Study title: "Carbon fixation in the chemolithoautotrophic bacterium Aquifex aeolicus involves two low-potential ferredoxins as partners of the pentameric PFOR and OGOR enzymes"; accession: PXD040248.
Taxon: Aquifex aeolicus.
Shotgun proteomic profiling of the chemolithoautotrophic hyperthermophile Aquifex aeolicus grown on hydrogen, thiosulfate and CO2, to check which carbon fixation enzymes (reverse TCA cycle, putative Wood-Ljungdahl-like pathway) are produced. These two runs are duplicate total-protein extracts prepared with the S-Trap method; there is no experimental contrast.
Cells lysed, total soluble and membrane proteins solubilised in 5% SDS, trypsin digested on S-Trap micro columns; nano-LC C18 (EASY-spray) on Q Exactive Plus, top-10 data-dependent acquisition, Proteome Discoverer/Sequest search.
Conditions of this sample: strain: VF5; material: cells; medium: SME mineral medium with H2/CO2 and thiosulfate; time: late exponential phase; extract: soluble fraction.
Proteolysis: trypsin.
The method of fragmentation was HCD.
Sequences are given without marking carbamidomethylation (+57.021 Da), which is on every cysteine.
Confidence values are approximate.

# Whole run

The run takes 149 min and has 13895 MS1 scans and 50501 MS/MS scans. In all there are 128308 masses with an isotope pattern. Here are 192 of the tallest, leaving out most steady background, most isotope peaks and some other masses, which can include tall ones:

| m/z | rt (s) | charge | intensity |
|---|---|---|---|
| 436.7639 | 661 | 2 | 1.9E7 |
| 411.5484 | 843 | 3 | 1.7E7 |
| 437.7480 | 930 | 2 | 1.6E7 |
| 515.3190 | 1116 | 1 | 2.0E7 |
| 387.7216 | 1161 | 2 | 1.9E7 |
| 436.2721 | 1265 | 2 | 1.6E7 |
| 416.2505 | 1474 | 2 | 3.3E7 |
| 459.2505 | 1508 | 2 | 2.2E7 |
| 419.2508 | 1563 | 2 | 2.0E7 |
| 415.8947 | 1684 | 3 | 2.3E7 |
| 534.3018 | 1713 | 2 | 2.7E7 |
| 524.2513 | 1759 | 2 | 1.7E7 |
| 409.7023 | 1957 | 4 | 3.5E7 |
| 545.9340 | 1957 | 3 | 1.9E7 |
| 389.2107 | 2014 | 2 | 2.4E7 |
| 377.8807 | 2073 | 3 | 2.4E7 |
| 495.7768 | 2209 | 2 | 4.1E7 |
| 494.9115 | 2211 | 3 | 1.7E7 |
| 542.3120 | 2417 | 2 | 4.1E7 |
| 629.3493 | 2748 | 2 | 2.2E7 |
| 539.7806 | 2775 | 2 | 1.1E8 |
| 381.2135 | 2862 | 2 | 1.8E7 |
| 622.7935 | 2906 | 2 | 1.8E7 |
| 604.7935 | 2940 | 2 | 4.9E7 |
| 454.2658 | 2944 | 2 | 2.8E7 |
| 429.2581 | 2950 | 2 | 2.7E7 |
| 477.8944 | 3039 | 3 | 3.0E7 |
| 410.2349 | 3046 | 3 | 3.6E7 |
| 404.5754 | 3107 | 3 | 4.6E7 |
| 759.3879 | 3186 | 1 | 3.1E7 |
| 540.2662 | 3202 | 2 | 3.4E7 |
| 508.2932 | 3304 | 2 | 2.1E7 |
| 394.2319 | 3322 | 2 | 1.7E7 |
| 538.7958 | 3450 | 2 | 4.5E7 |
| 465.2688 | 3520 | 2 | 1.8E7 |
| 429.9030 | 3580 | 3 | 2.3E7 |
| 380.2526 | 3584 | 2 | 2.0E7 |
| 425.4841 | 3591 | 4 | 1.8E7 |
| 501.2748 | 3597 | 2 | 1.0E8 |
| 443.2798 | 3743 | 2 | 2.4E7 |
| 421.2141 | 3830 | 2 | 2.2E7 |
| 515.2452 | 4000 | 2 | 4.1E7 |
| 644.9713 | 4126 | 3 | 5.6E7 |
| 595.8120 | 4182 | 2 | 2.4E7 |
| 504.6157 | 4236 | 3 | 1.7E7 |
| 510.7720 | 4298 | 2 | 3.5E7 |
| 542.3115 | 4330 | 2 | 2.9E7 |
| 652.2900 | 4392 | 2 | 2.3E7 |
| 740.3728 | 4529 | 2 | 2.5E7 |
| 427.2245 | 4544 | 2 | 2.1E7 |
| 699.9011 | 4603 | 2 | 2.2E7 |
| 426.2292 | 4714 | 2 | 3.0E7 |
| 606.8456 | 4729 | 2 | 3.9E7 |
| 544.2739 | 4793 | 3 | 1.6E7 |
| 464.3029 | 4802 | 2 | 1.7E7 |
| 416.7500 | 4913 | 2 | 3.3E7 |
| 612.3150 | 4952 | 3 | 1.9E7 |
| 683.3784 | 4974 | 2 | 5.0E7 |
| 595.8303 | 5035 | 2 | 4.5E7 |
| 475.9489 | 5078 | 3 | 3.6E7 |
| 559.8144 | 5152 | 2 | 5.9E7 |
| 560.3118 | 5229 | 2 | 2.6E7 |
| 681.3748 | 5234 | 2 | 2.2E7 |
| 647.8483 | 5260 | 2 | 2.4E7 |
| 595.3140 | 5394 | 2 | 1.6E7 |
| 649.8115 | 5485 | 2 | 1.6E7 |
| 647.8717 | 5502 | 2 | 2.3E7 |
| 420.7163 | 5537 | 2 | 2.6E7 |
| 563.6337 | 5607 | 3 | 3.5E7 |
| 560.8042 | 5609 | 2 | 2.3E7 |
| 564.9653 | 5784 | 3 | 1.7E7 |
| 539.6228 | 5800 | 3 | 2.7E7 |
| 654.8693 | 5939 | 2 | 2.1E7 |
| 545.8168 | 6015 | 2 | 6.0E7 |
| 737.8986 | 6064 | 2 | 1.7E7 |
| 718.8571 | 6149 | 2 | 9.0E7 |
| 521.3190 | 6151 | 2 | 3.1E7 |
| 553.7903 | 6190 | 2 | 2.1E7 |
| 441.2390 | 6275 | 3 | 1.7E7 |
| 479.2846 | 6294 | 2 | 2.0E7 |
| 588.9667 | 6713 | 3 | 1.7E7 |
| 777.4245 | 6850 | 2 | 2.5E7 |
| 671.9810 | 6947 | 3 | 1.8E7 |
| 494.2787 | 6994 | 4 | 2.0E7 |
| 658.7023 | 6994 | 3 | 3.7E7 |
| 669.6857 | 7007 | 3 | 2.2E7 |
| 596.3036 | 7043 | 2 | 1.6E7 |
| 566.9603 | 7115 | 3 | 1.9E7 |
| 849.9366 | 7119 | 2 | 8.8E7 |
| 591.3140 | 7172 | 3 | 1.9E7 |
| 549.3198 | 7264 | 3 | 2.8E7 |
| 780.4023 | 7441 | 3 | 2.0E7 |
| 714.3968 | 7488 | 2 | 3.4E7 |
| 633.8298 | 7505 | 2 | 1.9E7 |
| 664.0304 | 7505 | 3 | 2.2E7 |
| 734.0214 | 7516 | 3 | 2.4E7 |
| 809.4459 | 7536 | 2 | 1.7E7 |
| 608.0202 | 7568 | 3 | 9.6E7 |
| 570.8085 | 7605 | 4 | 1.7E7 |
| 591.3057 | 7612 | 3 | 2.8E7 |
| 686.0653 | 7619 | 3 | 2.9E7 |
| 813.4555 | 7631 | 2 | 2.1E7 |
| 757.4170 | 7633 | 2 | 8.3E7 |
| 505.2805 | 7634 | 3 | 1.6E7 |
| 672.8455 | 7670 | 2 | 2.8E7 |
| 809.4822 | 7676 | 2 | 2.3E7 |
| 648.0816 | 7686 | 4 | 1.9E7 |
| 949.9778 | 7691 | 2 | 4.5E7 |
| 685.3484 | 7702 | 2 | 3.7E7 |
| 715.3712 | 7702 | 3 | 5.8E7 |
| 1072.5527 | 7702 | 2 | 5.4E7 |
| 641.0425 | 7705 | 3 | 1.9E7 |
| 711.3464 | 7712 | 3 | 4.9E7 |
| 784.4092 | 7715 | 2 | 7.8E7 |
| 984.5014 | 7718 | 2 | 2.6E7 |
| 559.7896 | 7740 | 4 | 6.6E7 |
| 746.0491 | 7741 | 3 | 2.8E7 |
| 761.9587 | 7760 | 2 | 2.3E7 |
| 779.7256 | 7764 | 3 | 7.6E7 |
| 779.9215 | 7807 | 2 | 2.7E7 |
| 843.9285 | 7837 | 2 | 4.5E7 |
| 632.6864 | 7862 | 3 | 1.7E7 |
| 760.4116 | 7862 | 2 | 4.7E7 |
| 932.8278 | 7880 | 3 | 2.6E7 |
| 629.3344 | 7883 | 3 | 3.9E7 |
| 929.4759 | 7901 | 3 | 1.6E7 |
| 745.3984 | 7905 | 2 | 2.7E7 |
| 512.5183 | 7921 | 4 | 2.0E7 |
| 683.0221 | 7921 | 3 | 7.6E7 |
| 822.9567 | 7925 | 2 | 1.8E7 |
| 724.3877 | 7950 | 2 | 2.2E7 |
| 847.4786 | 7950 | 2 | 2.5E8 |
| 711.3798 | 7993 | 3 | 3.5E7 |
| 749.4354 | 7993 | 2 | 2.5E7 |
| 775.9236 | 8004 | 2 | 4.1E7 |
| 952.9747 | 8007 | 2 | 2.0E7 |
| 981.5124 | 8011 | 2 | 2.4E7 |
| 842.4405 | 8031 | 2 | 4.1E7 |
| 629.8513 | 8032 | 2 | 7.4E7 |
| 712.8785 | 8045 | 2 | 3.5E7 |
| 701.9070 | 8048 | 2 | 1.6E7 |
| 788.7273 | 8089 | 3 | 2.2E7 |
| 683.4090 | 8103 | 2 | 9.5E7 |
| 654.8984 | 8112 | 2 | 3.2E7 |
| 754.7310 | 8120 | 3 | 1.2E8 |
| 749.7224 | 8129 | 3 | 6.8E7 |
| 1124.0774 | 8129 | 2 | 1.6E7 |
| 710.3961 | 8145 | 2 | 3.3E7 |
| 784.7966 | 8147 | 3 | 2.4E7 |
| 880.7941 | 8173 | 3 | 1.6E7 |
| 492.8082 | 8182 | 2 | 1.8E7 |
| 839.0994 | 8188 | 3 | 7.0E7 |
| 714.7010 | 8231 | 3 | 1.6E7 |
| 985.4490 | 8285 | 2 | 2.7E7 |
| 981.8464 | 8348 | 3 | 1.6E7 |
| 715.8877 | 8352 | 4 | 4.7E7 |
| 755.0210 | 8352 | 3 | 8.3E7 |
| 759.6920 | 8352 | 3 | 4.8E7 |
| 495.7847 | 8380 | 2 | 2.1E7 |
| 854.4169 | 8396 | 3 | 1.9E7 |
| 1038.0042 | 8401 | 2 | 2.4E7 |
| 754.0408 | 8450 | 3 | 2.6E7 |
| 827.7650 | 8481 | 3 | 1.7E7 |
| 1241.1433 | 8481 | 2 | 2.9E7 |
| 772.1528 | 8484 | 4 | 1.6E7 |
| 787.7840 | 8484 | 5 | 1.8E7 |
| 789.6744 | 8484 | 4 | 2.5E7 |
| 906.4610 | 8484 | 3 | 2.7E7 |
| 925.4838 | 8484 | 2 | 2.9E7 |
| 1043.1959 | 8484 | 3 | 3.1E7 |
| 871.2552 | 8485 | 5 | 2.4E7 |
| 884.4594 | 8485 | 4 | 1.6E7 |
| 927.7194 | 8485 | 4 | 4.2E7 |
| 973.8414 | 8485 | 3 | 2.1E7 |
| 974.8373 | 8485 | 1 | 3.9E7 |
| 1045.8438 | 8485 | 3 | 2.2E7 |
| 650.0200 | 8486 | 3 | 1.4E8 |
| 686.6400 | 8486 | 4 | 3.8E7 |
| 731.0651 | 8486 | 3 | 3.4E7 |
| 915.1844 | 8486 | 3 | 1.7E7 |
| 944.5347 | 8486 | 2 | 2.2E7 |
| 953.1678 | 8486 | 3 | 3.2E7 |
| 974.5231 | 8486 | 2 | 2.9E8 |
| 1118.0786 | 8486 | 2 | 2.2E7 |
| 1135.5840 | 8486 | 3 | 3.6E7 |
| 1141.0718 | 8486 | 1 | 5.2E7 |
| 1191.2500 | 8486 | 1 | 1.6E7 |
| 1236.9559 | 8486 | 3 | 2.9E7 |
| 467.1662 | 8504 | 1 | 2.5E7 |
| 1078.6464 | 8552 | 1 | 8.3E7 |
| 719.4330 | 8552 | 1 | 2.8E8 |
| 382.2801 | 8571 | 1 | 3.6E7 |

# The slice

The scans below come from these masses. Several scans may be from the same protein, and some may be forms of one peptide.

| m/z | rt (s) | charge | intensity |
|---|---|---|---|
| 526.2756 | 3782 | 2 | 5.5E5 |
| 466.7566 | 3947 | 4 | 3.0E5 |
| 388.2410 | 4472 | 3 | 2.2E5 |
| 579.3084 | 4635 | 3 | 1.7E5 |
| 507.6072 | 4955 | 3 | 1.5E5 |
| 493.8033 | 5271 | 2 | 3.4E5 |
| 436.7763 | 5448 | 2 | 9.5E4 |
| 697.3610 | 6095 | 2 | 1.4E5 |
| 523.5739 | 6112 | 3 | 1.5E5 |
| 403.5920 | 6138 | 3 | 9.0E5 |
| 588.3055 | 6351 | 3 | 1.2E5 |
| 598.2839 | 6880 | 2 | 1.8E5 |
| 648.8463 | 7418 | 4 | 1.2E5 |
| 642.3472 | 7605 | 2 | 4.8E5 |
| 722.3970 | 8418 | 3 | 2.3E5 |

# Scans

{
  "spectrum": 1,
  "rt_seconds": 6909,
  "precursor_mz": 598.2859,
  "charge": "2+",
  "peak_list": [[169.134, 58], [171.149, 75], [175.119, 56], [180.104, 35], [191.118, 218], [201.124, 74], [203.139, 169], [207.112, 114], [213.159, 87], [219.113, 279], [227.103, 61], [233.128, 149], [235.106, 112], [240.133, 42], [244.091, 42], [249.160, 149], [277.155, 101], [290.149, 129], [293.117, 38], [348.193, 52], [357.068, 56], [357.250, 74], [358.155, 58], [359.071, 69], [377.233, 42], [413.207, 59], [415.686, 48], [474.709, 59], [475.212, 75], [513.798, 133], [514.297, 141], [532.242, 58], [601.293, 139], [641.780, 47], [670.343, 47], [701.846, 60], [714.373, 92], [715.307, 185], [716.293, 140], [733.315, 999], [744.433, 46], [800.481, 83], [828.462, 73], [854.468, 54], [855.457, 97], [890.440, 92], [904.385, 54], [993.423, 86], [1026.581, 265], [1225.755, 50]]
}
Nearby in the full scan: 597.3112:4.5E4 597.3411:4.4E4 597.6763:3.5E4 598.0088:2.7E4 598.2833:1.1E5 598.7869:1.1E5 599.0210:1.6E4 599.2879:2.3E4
Ion assignments: none made
Peptide: none found

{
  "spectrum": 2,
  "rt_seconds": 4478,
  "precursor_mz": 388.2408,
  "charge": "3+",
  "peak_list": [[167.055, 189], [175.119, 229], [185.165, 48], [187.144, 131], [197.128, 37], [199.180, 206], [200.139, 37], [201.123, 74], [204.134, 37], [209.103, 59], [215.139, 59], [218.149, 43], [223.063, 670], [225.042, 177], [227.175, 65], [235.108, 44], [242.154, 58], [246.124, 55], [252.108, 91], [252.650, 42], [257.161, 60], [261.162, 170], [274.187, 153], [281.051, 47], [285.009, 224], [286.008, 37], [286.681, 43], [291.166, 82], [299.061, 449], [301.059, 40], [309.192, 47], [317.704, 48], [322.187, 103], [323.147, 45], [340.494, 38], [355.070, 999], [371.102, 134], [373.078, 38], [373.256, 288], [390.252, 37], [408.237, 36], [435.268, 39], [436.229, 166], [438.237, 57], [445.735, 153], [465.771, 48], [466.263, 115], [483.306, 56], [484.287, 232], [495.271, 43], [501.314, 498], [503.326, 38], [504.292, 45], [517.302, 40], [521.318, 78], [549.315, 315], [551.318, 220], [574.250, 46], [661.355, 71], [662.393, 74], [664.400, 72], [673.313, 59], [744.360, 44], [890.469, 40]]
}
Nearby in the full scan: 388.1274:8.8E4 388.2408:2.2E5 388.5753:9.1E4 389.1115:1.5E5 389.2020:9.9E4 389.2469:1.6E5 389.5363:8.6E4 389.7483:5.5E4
Ion assignments: 175.119 [y1 +R], 274.187 [y2 +V], 373.256 [y3 +V], 501.314 [y4 +Q], 322.187 [b3 +LAH], 436.229 [b4 +N], 549.315 [b5 +L], 662.393 [b6 +L], 257.161 [y2-NH3], 483.306 [y4-H2O], 484.287 [y4-NH3], 408.237 [a4], 521.318 [a5], 323.147 [internal-AHN]
Peptide: LAHNLLQVVR
P(correct): 99%
Protein: Endonuclease V (nfi, O66824)

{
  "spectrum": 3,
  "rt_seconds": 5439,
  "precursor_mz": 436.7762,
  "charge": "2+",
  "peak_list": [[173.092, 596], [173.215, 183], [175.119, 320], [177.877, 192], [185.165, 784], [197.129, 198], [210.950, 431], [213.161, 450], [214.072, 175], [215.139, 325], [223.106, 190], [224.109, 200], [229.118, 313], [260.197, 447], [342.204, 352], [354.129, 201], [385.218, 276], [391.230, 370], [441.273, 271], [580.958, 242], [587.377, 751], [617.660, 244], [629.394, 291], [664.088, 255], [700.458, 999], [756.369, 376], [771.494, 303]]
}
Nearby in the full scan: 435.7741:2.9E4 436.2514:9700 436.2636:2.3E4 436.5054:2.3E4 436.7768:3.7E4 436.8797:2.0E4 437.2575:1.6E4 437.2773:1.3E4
Ion assignments: 260.197 [y2 +LK], 587.377 [y5 +DLV], 700.458 [y6 +I], 771.494 [y7 +A], 173.092 [b2 +TA], 342.204 [internal-IDL], 441.273 [internal-IDLV]
Peptide: TAIDLVLK
P(correct): 99%
Protein: Endonuclease V (nfi, O66824)

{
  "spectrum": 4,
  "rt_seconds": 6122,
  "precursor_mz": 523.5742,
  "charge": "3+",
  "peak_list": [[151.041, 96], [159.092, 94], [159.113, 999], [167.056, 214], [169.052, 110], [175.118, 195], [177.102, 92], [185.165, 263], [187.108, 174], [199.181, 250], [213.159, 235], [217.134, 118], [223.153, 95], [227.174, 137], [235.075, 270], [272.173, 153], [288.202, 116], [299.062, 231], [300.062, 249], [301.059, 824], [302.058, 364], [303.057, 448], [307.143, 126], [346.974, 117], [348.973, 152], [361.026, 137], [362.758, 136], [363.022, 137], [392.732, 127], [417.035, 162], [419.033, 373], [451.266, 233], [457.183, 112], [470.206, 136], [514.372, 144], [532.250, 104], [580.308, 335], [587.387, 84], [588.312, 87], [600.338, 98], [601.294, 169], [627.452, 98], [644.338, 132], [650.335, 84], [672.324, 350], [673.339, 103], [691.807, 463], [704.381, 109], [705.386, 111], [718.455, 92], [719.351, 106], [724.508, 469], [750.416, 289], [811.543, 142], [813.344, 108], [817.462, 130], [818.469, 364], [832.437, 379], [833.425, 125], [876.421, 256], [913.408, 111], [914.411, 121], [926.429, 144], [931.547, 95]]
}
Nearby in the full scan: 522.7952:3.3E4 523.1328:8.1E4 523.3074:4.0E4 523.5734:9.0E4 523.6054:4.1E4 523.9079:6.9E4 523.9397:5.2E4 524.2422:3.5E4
Ion assignments: 307.143 [y2 +CK], 470.206 [y3 +Y], 813.344 [y6 +DLD], 926.429 [y7 +I], 532.250 [y8++ +H], 691.807 [y11++ +GFD], 187.108 [b2 +SV], 159.113 [a2]
Peptide: SVGFDHIDLDYCK
P(correct): 80%
Protein: D-lactate dehydrogenase (ldhA, O66939), if the peptide is right
Probable co-eluting peptide: VRSEEAFGLEYLR (3+), giving 175.118 [y1], 288.202 [y2], 451.266 [y3], 580.308 [y4], 601.294 [b5], 750.416 [y6], 876.421 [b8]

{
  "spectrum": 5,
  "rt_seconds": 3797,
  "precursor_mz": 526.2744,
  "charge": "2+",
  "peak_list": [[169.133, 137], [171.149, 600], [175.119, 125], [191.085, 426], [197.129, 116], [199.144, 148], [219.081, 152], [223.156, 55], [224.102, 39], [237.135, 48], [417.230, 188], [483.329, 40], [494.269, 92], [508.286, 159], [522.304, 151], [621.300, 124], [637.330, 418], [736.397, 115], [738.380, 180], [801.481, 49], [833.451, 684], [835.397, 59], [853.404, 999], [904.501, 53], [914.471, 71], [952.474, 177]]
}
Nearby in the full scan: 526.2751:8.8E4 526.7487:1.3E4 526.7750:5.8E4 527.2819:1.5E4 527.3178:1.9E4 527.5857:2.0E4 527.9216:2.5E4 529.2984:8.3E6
Ion assignments: 175.119 [y1 +R], 522.304 [y4 +ALY], 637.330 [y5 +D], 738.380 [y6 +T], 853.404 [y7 +D], 952.474 [y8 +V], 199.144 [b2 +VV], 835.397 [y7-H2O], 171.149 [a2]
Peptide: VVDTDALYR
P(correct): 99%
Protein: D-lactate dehydrogenase (ldhA, O66939)

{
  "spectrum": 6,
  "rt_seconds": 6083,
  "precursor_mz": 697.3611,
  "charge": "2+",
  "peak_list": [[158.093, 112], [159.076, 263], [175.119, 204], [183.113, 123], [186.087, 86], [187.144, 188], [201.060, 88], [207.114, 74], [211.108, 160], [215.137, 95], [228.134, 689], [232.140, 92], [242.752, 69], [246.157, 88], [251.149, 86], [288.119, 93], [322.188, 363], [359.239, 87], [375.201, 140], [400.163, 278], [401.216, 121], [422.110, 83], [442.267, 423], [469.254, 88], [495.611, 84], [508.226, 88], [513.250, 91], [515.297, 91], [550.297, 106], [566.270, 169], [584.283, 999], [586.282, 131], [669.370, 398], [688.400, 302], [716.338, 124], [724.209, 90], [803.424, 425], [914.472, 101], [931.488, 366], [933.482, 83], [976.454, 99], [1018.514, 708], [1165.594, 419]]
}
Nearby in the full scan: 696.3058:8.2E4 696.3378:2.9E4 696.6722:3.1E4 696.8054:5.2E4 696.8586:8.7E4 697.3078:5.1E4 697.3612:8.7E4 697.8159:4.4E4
Ion assignments: 175.119 [y1 +R], 246.157 [y2 +A], 359.239 [y3 +L], 688.400 [y6 +SEI], 803.424 [y7 +D], 931.488 [y8 +Q], 1018.514 [y9 +S], 1165.594 [y10 +F], 228.134 [b2 +LN], 375.201 [b3 +F], 158.093 [y1-NH3], 914.472 [y8-NH3], 211.108 [b2-NH3]
Peptide: LNFSQDSEILAR with an M+1 precursor
P(correct): 99%
Protein: D-lactate dehydrogenase (ldhA, O66939)

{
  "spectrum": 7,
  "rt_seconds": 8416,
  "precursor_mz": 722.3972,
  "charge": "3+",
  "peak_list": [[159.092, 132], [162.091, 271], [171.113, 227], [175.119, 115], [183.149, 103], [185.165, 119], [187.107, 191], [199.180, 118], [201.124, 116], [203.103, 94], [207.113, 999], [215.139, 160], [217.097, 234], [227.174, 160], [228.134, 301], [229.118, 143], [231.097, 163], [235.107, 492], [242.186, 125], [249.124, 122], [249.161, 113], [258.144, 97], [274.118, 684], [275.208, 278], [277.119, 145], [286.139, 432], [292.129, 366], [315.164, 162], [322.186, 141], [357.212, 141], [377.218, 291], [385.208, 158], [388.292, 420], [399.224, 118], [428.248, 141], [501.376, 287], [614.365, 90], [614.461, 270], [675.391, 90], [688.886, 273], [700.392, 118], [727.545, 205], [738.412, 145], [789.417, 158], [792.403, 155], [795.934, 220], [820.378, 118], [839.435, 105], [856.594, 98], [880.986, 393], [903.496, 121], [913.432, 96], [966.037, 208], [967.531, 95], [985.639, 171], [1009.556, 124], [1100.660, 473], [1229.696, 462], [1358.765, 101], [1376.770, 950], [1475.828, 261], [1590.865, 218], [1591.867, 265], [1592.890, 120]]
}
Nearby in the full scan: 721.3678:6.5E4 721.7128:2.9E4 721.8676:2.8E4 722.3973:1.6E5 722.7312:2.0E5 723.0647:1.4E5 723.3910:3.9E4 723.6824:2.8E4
Ion assignments: 275.208 [y2 +KK], 388.292 [y3 +L], 501.376 [y4 +I], 614.461 [y5 +L], 727.545 [y6 +I], 856.594 [y7 +E], 985.639 [y8 +E], 1100.660 [y9 +D], 1229.696 [y10 +E], 1376.770 [y11 +F], 688.886 [y11++], 1475.828 [y12 +V], 738.412 [y12++], 1590.865 [y13 +D], 795.934 [y13++], 880.986 [y15++ +GL], 966.037 [y17++ +GL], 1009.556 [y18++ +S], 235.107 [b2 +FS], 292.129 [b3 +G], 789.417 [b8], 1358.765 [y11-H2O], 217.097 [b2-H2O], 274.118 [b3-H2O], 207.113 [a2], 171.113 [internal-GL], 199.180 [internal-IL-CO], 201.124 [internal-LD-CO], 227.174 [internal-IL], 228.134 [internal-GLG], 229.118 [internal-LD], 242.186 [internal-LK], 249.124 [internal-FE-CO], 258.144 [internal-SGL], 277.119 [internal-FE], 286.139 [internal-GLD], 315.164 [internal-SGLG], 385.208 [internal-GLDV], 399.224 [internal-LGLD], 1591.867 [y13 iso1]
Peptide: FSGLGLDVFEDEEILILKK
P(correct): 99%
Protein: D-lactate dehydrogenase (ldhA, O66939)

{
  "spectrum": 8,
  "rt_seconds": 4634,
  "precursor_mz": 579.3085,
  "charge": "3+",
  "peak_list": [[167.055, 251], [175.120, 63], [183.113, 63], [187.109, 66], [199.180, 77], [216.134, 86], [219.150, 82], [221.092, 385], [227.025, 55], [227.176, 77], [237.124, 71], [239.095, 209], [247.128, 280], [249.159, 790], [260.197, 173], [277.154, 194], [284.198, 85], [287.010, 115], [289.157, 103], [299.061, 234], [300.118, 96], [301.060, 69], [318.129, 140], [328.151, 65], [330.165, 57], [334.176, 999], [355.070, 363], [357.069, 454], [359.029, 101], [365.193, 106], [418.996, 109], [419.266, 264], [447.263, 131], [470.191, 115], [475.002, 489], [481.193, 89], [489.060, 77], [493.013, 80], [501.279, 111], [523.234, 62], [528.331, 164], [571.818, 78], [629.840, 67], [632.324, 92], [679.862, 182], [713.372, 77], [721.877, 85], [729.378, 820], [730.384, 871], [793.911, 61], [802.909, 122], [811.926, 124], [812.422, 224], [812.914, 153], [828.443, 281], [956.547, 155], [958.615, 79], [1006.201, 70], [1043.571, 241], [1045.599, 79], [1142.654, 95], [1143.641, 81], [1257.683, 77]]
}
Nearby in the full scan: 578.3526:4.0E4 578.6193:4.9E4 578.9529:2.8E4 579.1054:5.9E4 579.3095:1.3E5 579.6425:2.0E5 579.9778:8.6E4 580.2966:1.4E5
Ion assignments: 260.197 [y2 +LK], 632.324 [y5 +ENE], 729.378 [y6 +P], 365.193 [y6++], 828.443 [y7 +V], 956.547 [y8 +K], 1043.571 [y9 +S], 1142.654 [y10 +V], 571.818 [y10++], 1257.683 [y11 +D], 679.862 [y12++ +T], 730.384 [y13++ +T], 811.926 [y14++ +Y], 277.154 [b2 +IY], 721.877 [y13-NH3++], 802.909 [y14-H2O++], 249.159 [a2], 300.118 [internal-TTD-H2O], 318.129 [internal-TTD], 470.191 [internal-PENE], 481.193 [internal-YTTD], 812.422 [y14++ iso1]
Peptide: IYTTDVSKVPENELK
P(correct): 99%
Protein: D-lactate dehydrogenase (ldhA, O66939)

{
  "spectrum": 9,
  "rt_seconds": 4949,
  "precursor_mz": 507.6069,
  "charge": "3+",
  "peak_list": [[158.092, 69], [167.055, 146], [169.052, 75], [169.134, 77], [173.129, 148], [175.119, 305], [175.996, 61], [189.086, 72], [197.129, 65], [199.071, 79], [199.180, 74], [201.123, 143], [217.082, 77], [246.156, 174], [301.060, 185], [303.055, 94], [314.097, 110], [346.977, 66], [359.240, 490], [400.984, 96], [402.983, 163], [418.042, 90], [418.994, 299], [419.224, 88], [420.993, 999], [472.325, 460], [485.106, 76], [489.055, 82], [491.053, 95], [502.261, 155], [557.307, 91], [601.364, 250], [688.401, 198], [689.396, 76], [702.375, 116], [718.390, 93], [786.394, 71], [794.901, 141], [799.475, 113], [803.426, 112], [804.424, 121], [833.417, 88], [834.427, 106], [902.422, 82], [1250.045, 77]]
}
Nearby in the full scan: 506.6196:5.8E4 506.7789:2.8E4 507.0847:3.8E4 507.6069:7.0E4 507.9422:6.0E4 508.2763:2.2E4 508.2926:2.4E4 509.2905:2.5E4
Ion assignments: 175.119 [y1 +R], 246.156 [y2 +A], 359.240 [y3 +L], 472.325 [y4 +I], 601.364 [y5 +E], 688.401 [y6 +S], 803.426 [y7 +D], 718.390 [b6], 833.417 [b7 +D], 158.092 [y1-NH3], 786.394 [y7-NH3]
Peptide: KLNFSQDSEILAR
P(correct): 99%
Protein: D-lactate dehydrogenase (ldhA, O66939)

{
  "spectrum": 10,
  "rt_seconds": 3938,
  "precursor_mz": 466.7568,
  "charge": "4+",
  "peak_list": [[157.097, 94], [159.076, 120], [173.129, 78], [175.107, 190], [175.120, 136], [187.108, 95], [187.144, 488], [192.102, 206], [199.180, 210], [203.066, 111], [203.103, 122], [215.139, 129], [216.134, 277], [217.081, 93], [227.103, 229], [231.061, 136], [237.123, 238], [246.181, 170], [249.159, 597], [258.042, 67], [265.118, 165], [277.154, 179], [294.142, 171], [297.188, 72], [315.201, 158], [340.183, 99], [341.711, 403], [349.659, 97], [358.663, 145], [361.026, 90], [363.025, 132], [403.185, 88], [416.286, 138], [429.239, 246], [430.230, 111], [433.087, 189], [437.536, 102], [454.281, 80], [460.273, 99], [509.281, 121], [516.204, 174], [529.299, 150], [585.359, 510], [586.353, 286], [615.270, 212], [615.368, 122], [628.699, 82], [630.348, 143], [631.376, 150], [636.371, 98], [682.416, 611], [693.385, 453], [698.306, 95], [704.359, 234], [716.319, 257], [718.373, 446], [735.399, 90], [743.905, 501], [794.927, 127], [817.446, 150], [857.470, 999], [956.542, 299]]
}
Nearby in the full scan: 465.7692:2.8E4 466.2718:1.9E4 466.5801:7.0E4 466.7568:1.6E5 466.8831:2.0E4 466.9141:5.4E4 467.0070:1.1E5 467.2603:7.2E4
Against scan 8, this peptide measures about 128.09 Da heavier. Recurring here: scan 8's b2. Moved by the same mass, divided by the ion's charge: scan 8's y6 to 857.470 (y7 here), y6++ to 429.239 (y7++ here), y7 to 956.542 (y8 here), y12++ to 743.905 (y13++ here).
Ion assignments: 631.376 [y5], 857.470 [y7 +PE], 429.239 [y7++], 956.542 [y8 +V], 693.385 [y12++], 743.905 [y13++ +T], 277.154 [b2 +IY], 735.399 [y13-NH3++], 249.159 [a2], 315.201 [internal-VSK], 430.230 [internal-DVSK]
Peptide: IYTTDVSKVPENELKK
P(correct): 90%
Protein: D-lactate dehydrogenase (ldhA, O66939)

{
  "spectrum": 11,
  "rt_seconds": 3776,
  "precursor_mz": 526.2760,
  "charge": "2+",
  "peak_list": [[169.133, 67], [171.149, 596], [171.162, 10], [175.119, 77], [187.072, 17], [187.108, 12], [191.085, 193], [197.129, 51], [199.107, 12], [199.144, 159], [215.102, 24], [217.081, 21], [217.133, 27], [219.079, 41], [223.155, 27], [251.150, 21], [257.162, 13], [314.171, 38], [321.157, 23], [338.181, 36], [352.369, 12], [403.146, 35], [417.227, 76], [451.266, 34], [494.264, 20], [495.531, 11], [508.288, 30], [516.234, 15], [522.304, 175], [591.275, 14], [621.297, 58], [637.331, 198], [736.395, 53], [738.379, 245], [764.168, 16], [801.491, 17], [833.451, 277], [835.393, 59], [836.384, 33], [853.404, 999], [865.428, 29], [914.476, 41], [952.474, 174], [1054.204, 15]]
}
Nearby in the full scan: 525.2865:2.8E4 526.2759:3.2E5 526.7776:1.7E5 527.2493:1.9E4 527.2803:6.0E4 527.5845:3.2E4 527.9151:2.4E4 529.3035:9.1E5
Same precursor as scan 5 and at about the same time. Recurring here: scan 5's b2, y1, y4, y5, y6, y7 and y8.
Ion assignments: 175.119 [y1 +R], 338.181 [y2 +Y], 451.266 [y3 +L], 522.304 [y4 +A], 637.331 [y5 +D], 738.379 [y6 +T], 853.404 [y7 +D], 952.474 [y8 +V], 199.144 [b2 +VV], 314.171 [b3 +D], 321.157 [y2-NH3], 835.393 [y7-H2O], 836.384 [y7-NH3], 171.149 [a2], 187.072 [internal-DA], 187.108 [internal-VD-CO], 215.102 [internal-VD], 217.081 [internal-DT], 403.146 [internal-DTDA]
Peptide: VVDTDALYR
P(correct): 99%
Protein: D-lactate dehydrogenase (ldhA, O66939)

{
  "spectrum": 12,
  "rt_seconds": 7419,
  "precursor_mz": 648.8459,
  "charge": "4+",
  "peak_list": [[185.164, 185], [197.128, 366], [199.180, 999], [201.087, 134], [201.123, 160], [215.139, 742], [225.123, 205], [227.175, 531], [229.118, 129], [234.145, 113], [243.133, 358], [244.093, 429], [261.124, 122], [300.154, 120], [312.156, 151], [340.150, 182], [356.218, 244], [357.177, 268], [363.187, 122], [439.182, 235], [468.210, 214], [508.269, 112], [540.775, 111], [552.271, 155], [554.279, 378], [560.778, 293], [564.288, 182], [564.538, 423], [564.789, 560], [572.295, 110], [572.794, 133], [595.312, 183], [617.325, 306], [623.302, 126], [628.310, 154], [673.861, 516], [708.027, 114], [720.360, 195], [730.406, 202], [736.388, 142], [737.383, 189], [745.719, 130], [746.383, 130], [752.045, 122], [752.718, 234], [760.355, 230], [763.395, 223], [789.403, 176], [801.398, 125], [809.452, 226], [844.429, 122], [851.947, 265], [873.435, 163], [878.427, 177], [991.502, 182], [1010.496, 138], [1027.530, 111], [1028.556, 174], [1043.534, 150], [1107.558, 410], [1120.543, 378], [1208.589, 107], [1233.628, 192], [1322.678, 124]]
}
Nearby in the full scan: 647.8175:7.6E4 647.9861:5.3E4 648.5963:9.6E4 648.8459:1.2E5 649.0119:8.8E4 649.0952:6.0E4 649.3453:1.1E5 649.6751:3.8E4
Ion assignments: 363.187 [y3 +TDK], 760.355 [y6 +AYY], 873.435 [y7 +I], 1010.496 [y8 +H], 1107.558 [y9 +P], 554.279 [y9++], 1208.589 [y10 +T], 708.027 [y18+++], 745.719 [y19+++ +L], 227.175 [b2 +IL], 356.218 [b3 +E], 199.180 [a2]
Peptide: ILELACKDNVIITPHIAYYTDK with an M+2 precursor
P(correct): 90%
Protein: D-lactate dehydrogenase (ldhA, O66939)

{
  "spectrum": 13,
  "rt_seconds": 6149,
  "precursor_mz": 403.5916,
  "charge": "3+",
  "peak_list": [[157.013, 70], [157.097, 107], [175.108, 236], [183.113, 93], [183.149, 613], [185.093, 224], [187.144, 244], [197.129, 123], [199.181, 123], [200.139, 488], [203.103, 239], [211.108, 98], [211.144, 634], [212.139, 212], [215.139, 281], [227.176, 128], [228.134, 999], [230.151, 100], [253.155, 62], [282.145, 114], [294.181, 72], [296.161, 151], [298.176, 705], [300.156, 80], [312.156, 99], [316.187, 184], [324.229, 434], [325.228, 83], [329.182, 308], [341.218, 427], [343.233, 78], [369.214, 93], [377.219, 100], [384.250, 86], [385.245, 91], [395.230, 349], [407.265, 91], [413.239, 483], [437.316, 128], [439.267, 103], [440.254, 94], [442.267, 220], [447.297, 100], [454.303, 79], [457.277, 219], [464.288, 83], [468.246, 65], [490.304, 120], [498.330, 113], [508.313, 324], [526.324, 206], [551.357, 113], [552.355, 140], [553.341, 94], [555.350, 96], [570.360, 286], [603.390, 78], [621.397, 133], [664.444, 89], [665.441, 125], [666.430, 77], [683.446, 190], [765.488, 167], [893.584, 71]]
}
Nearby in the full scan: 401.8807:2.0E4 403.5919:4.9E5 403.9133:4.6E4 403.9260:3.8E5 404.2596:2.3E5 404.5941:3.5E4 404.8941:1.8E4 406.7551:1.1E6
Ion assignments: none made
Peptide: none found

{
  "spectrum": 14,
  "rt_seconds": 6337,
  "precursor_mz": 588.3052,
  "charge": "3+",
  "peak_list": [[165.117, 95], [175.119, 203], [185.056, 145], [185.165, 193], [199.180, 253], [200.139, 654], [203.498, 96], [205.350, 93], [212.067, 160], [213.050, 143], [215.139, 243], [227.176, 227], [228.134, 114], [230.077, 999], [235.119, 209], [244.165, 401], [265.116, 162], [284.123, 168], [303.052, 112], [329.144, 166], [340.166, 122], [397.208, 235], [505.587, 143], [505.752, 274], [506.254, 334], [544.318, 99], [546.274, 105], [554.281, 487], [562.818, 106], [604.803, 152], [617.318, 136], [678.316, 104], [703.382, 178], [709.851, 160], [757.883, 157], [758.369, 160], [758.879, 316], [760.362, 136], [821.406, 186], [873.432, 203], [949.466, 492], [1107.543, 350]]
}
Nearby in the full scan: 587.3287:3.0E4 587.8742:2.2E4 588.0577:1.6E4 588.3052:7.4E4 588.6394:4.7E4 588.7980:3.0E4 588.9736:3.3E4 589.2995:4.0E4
Ion assignments: 760.362 [y6], 873.432 [y7 +I], 505.752 [y8++ +H], 1107.543 [y9 +P], 554.281 [y9++], 604.803 [y10++ +T], 230.077 [b2 +DN], 329.144 [b3 +V], 212.067 [b2-H2O], 213.050 [b2-NH3], 506.254 [y8++ iso1]
Peptide: DNVIITPHIAYYTDK
P(correct): 99%
Protein: D-lactate dehydrogenase (ldhA, O66939)

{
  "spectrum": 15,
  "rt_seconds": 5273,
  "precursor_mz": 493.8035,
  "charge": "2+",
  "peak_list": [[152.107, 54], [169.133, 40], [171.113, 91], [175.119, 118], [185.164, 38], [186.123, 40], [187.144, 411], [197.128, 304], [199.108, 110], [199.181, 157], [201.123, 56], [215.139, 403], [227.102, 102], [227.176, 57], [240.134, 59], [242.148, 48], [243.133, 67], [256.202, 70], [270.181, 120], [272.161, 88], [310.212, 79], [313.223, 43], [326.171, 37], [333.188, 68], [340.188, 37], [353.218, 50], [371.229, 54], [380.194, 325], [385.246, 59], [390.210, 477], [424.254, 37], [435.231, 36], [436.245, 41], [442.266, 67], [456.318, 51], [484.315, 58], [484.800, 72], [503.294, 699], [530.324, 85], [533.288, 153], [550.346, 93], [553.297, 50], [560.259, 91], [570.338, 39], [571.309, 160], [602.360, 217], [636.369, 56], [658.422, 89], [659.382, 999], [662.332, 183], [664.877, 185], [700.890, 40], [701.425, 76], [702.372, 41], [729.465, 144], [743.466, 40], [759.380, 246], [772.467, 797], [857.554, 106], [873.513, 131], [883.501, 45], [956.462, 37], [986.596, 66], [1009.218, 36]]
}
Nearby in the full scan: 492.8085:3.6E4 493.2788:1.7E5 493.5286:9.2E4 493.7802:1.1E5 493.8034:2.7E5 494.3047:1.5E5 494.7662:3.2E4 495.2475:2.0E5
Ion assignments: 175.119 [y1 +R], 333.188 [y3 +TG], 390.210 [y4 +G], 503.294 [y5 +I], 602.360 [y6 +V], 659.382 [y7 +G], 772.467 [y8 +L], 873.513 [y9 +T], 215.139 [b2 +LT], 385.246 [b4 +LG], 484.315 [b5 +V], 197.128 [b2-H2O], 310.212 [b3-H2O], 187.144 [a2], 456.318 [a5], 484.800 [p-H2O++], 986.596 [p], 171.113 [internal-LG], 270.181 [internal-LGV], 272.161 [internal-TLG], 371.229 [internal-TLGV]
Peptide: LTLGVIGTGR
P(correct): 99%
Protein: D-lactate dehydrogenase (ldhA, O66939)

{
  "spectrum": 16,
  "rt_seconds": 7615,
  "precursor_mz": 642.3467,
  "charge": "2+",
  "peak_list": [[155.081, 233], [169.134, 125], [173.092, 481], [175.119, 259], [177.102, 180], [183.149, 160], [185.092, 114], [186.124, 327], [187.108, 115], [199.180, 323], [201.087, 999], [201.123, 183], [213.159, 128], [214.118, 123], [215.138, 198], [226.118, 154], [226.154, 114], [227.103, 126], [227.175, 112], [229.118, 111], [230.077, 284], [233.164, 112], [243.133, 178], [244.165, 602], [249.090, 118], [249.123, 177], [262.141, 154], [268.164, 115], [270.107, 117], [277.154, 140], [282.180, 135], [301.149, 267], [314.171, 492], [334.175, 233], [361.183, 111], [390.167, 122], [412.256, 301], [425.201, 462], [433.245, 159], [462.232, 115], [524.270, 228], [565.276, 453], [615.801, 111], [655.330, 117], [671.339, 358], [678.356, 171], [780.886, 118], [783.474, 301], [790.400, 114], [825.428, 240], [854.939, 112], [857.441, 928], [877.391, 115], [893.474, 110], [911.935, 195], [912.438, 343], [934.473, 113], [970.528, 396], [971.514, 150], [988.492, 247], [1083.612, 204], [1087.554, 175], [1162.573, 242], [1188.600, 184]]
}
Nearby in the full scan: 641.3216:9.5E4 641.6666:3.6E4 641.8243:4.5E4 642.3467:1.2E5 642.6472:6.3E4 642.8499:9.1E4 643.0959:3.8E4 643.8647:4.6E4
Ion assignments: 262.141 [y2 +DK], 425.201 [y3 +Y], 524.270 [y4 +V], 671.339 [y5 +F], 857.441 [y7 +SV], 970.528 [y8 +I], 1083.612 [y9 +L], 201.087 [b2 +AE], 314.171 [b3 +L], 173.092 [a2], 334.175 [internal-SVF], 433.245 [internal-SVFV]
Peptide: AELISVFVYDK
P(correct): 99%
Protein: D-lactate dehydrogenase (ldhA, O66939)

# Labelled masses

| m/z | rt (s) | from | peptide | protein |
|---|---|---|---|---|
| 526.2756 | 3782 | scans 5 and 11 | VVDTDALYR | ldhA |
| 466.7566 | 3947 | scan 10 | IYTTDVSKVPENELKK | ldhA |
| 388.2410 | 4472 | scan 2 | LAHNLLQVVR | nfi |
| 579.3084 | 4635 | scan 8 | IYTTDVSKVPENELK | ldhA |
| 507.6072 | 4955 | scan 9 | KLNFSQDSEILAR | ldhA |
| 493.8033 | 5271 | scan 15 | LTLGVIGTGR | ldhA |
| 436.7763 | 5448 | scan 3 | TAIDLVLK | nfi |
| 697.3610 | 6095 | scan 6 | LNFSQDSEILAR with an M+1 precursor | ldhA |
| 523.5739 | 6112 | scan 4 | SVGFDHIDLDYCK (uncertain) | ldhA, if the peptide is right |
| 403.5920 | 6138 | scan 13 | unassigned | - |
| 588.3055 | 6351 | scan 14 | DNVIITPHIAYYTDK | ldhA |
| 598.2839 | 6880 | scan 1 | unassigned | - |
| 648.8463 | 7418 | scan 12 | ILELACKDNVIITPHIAYYTDK with an M+2 precursor | ldhA |
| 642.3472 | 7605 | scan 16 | AELISVFVYDK | ldhA |
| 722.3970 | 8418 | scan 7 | FSGLGLDVFEDEEILILKK | ldhA |

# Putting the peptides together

- Scans 2 and 3: 2 peptides of Endonuclease V (nfi, O66824). These scans cover residues 188-195 and 207-216 of its 222 residues.
- Scans 5, 6, 7, 8, 9, 10, 11, 12, 14, 15 and 16: 10 peptides of D-lactate dehydrogenase (ldhA, O66939). These scans cover residues 27-53, 125-137, 142-151, 234-242, 249-267 and 280-301 of its 334 residues. Scan 4 may belong here too.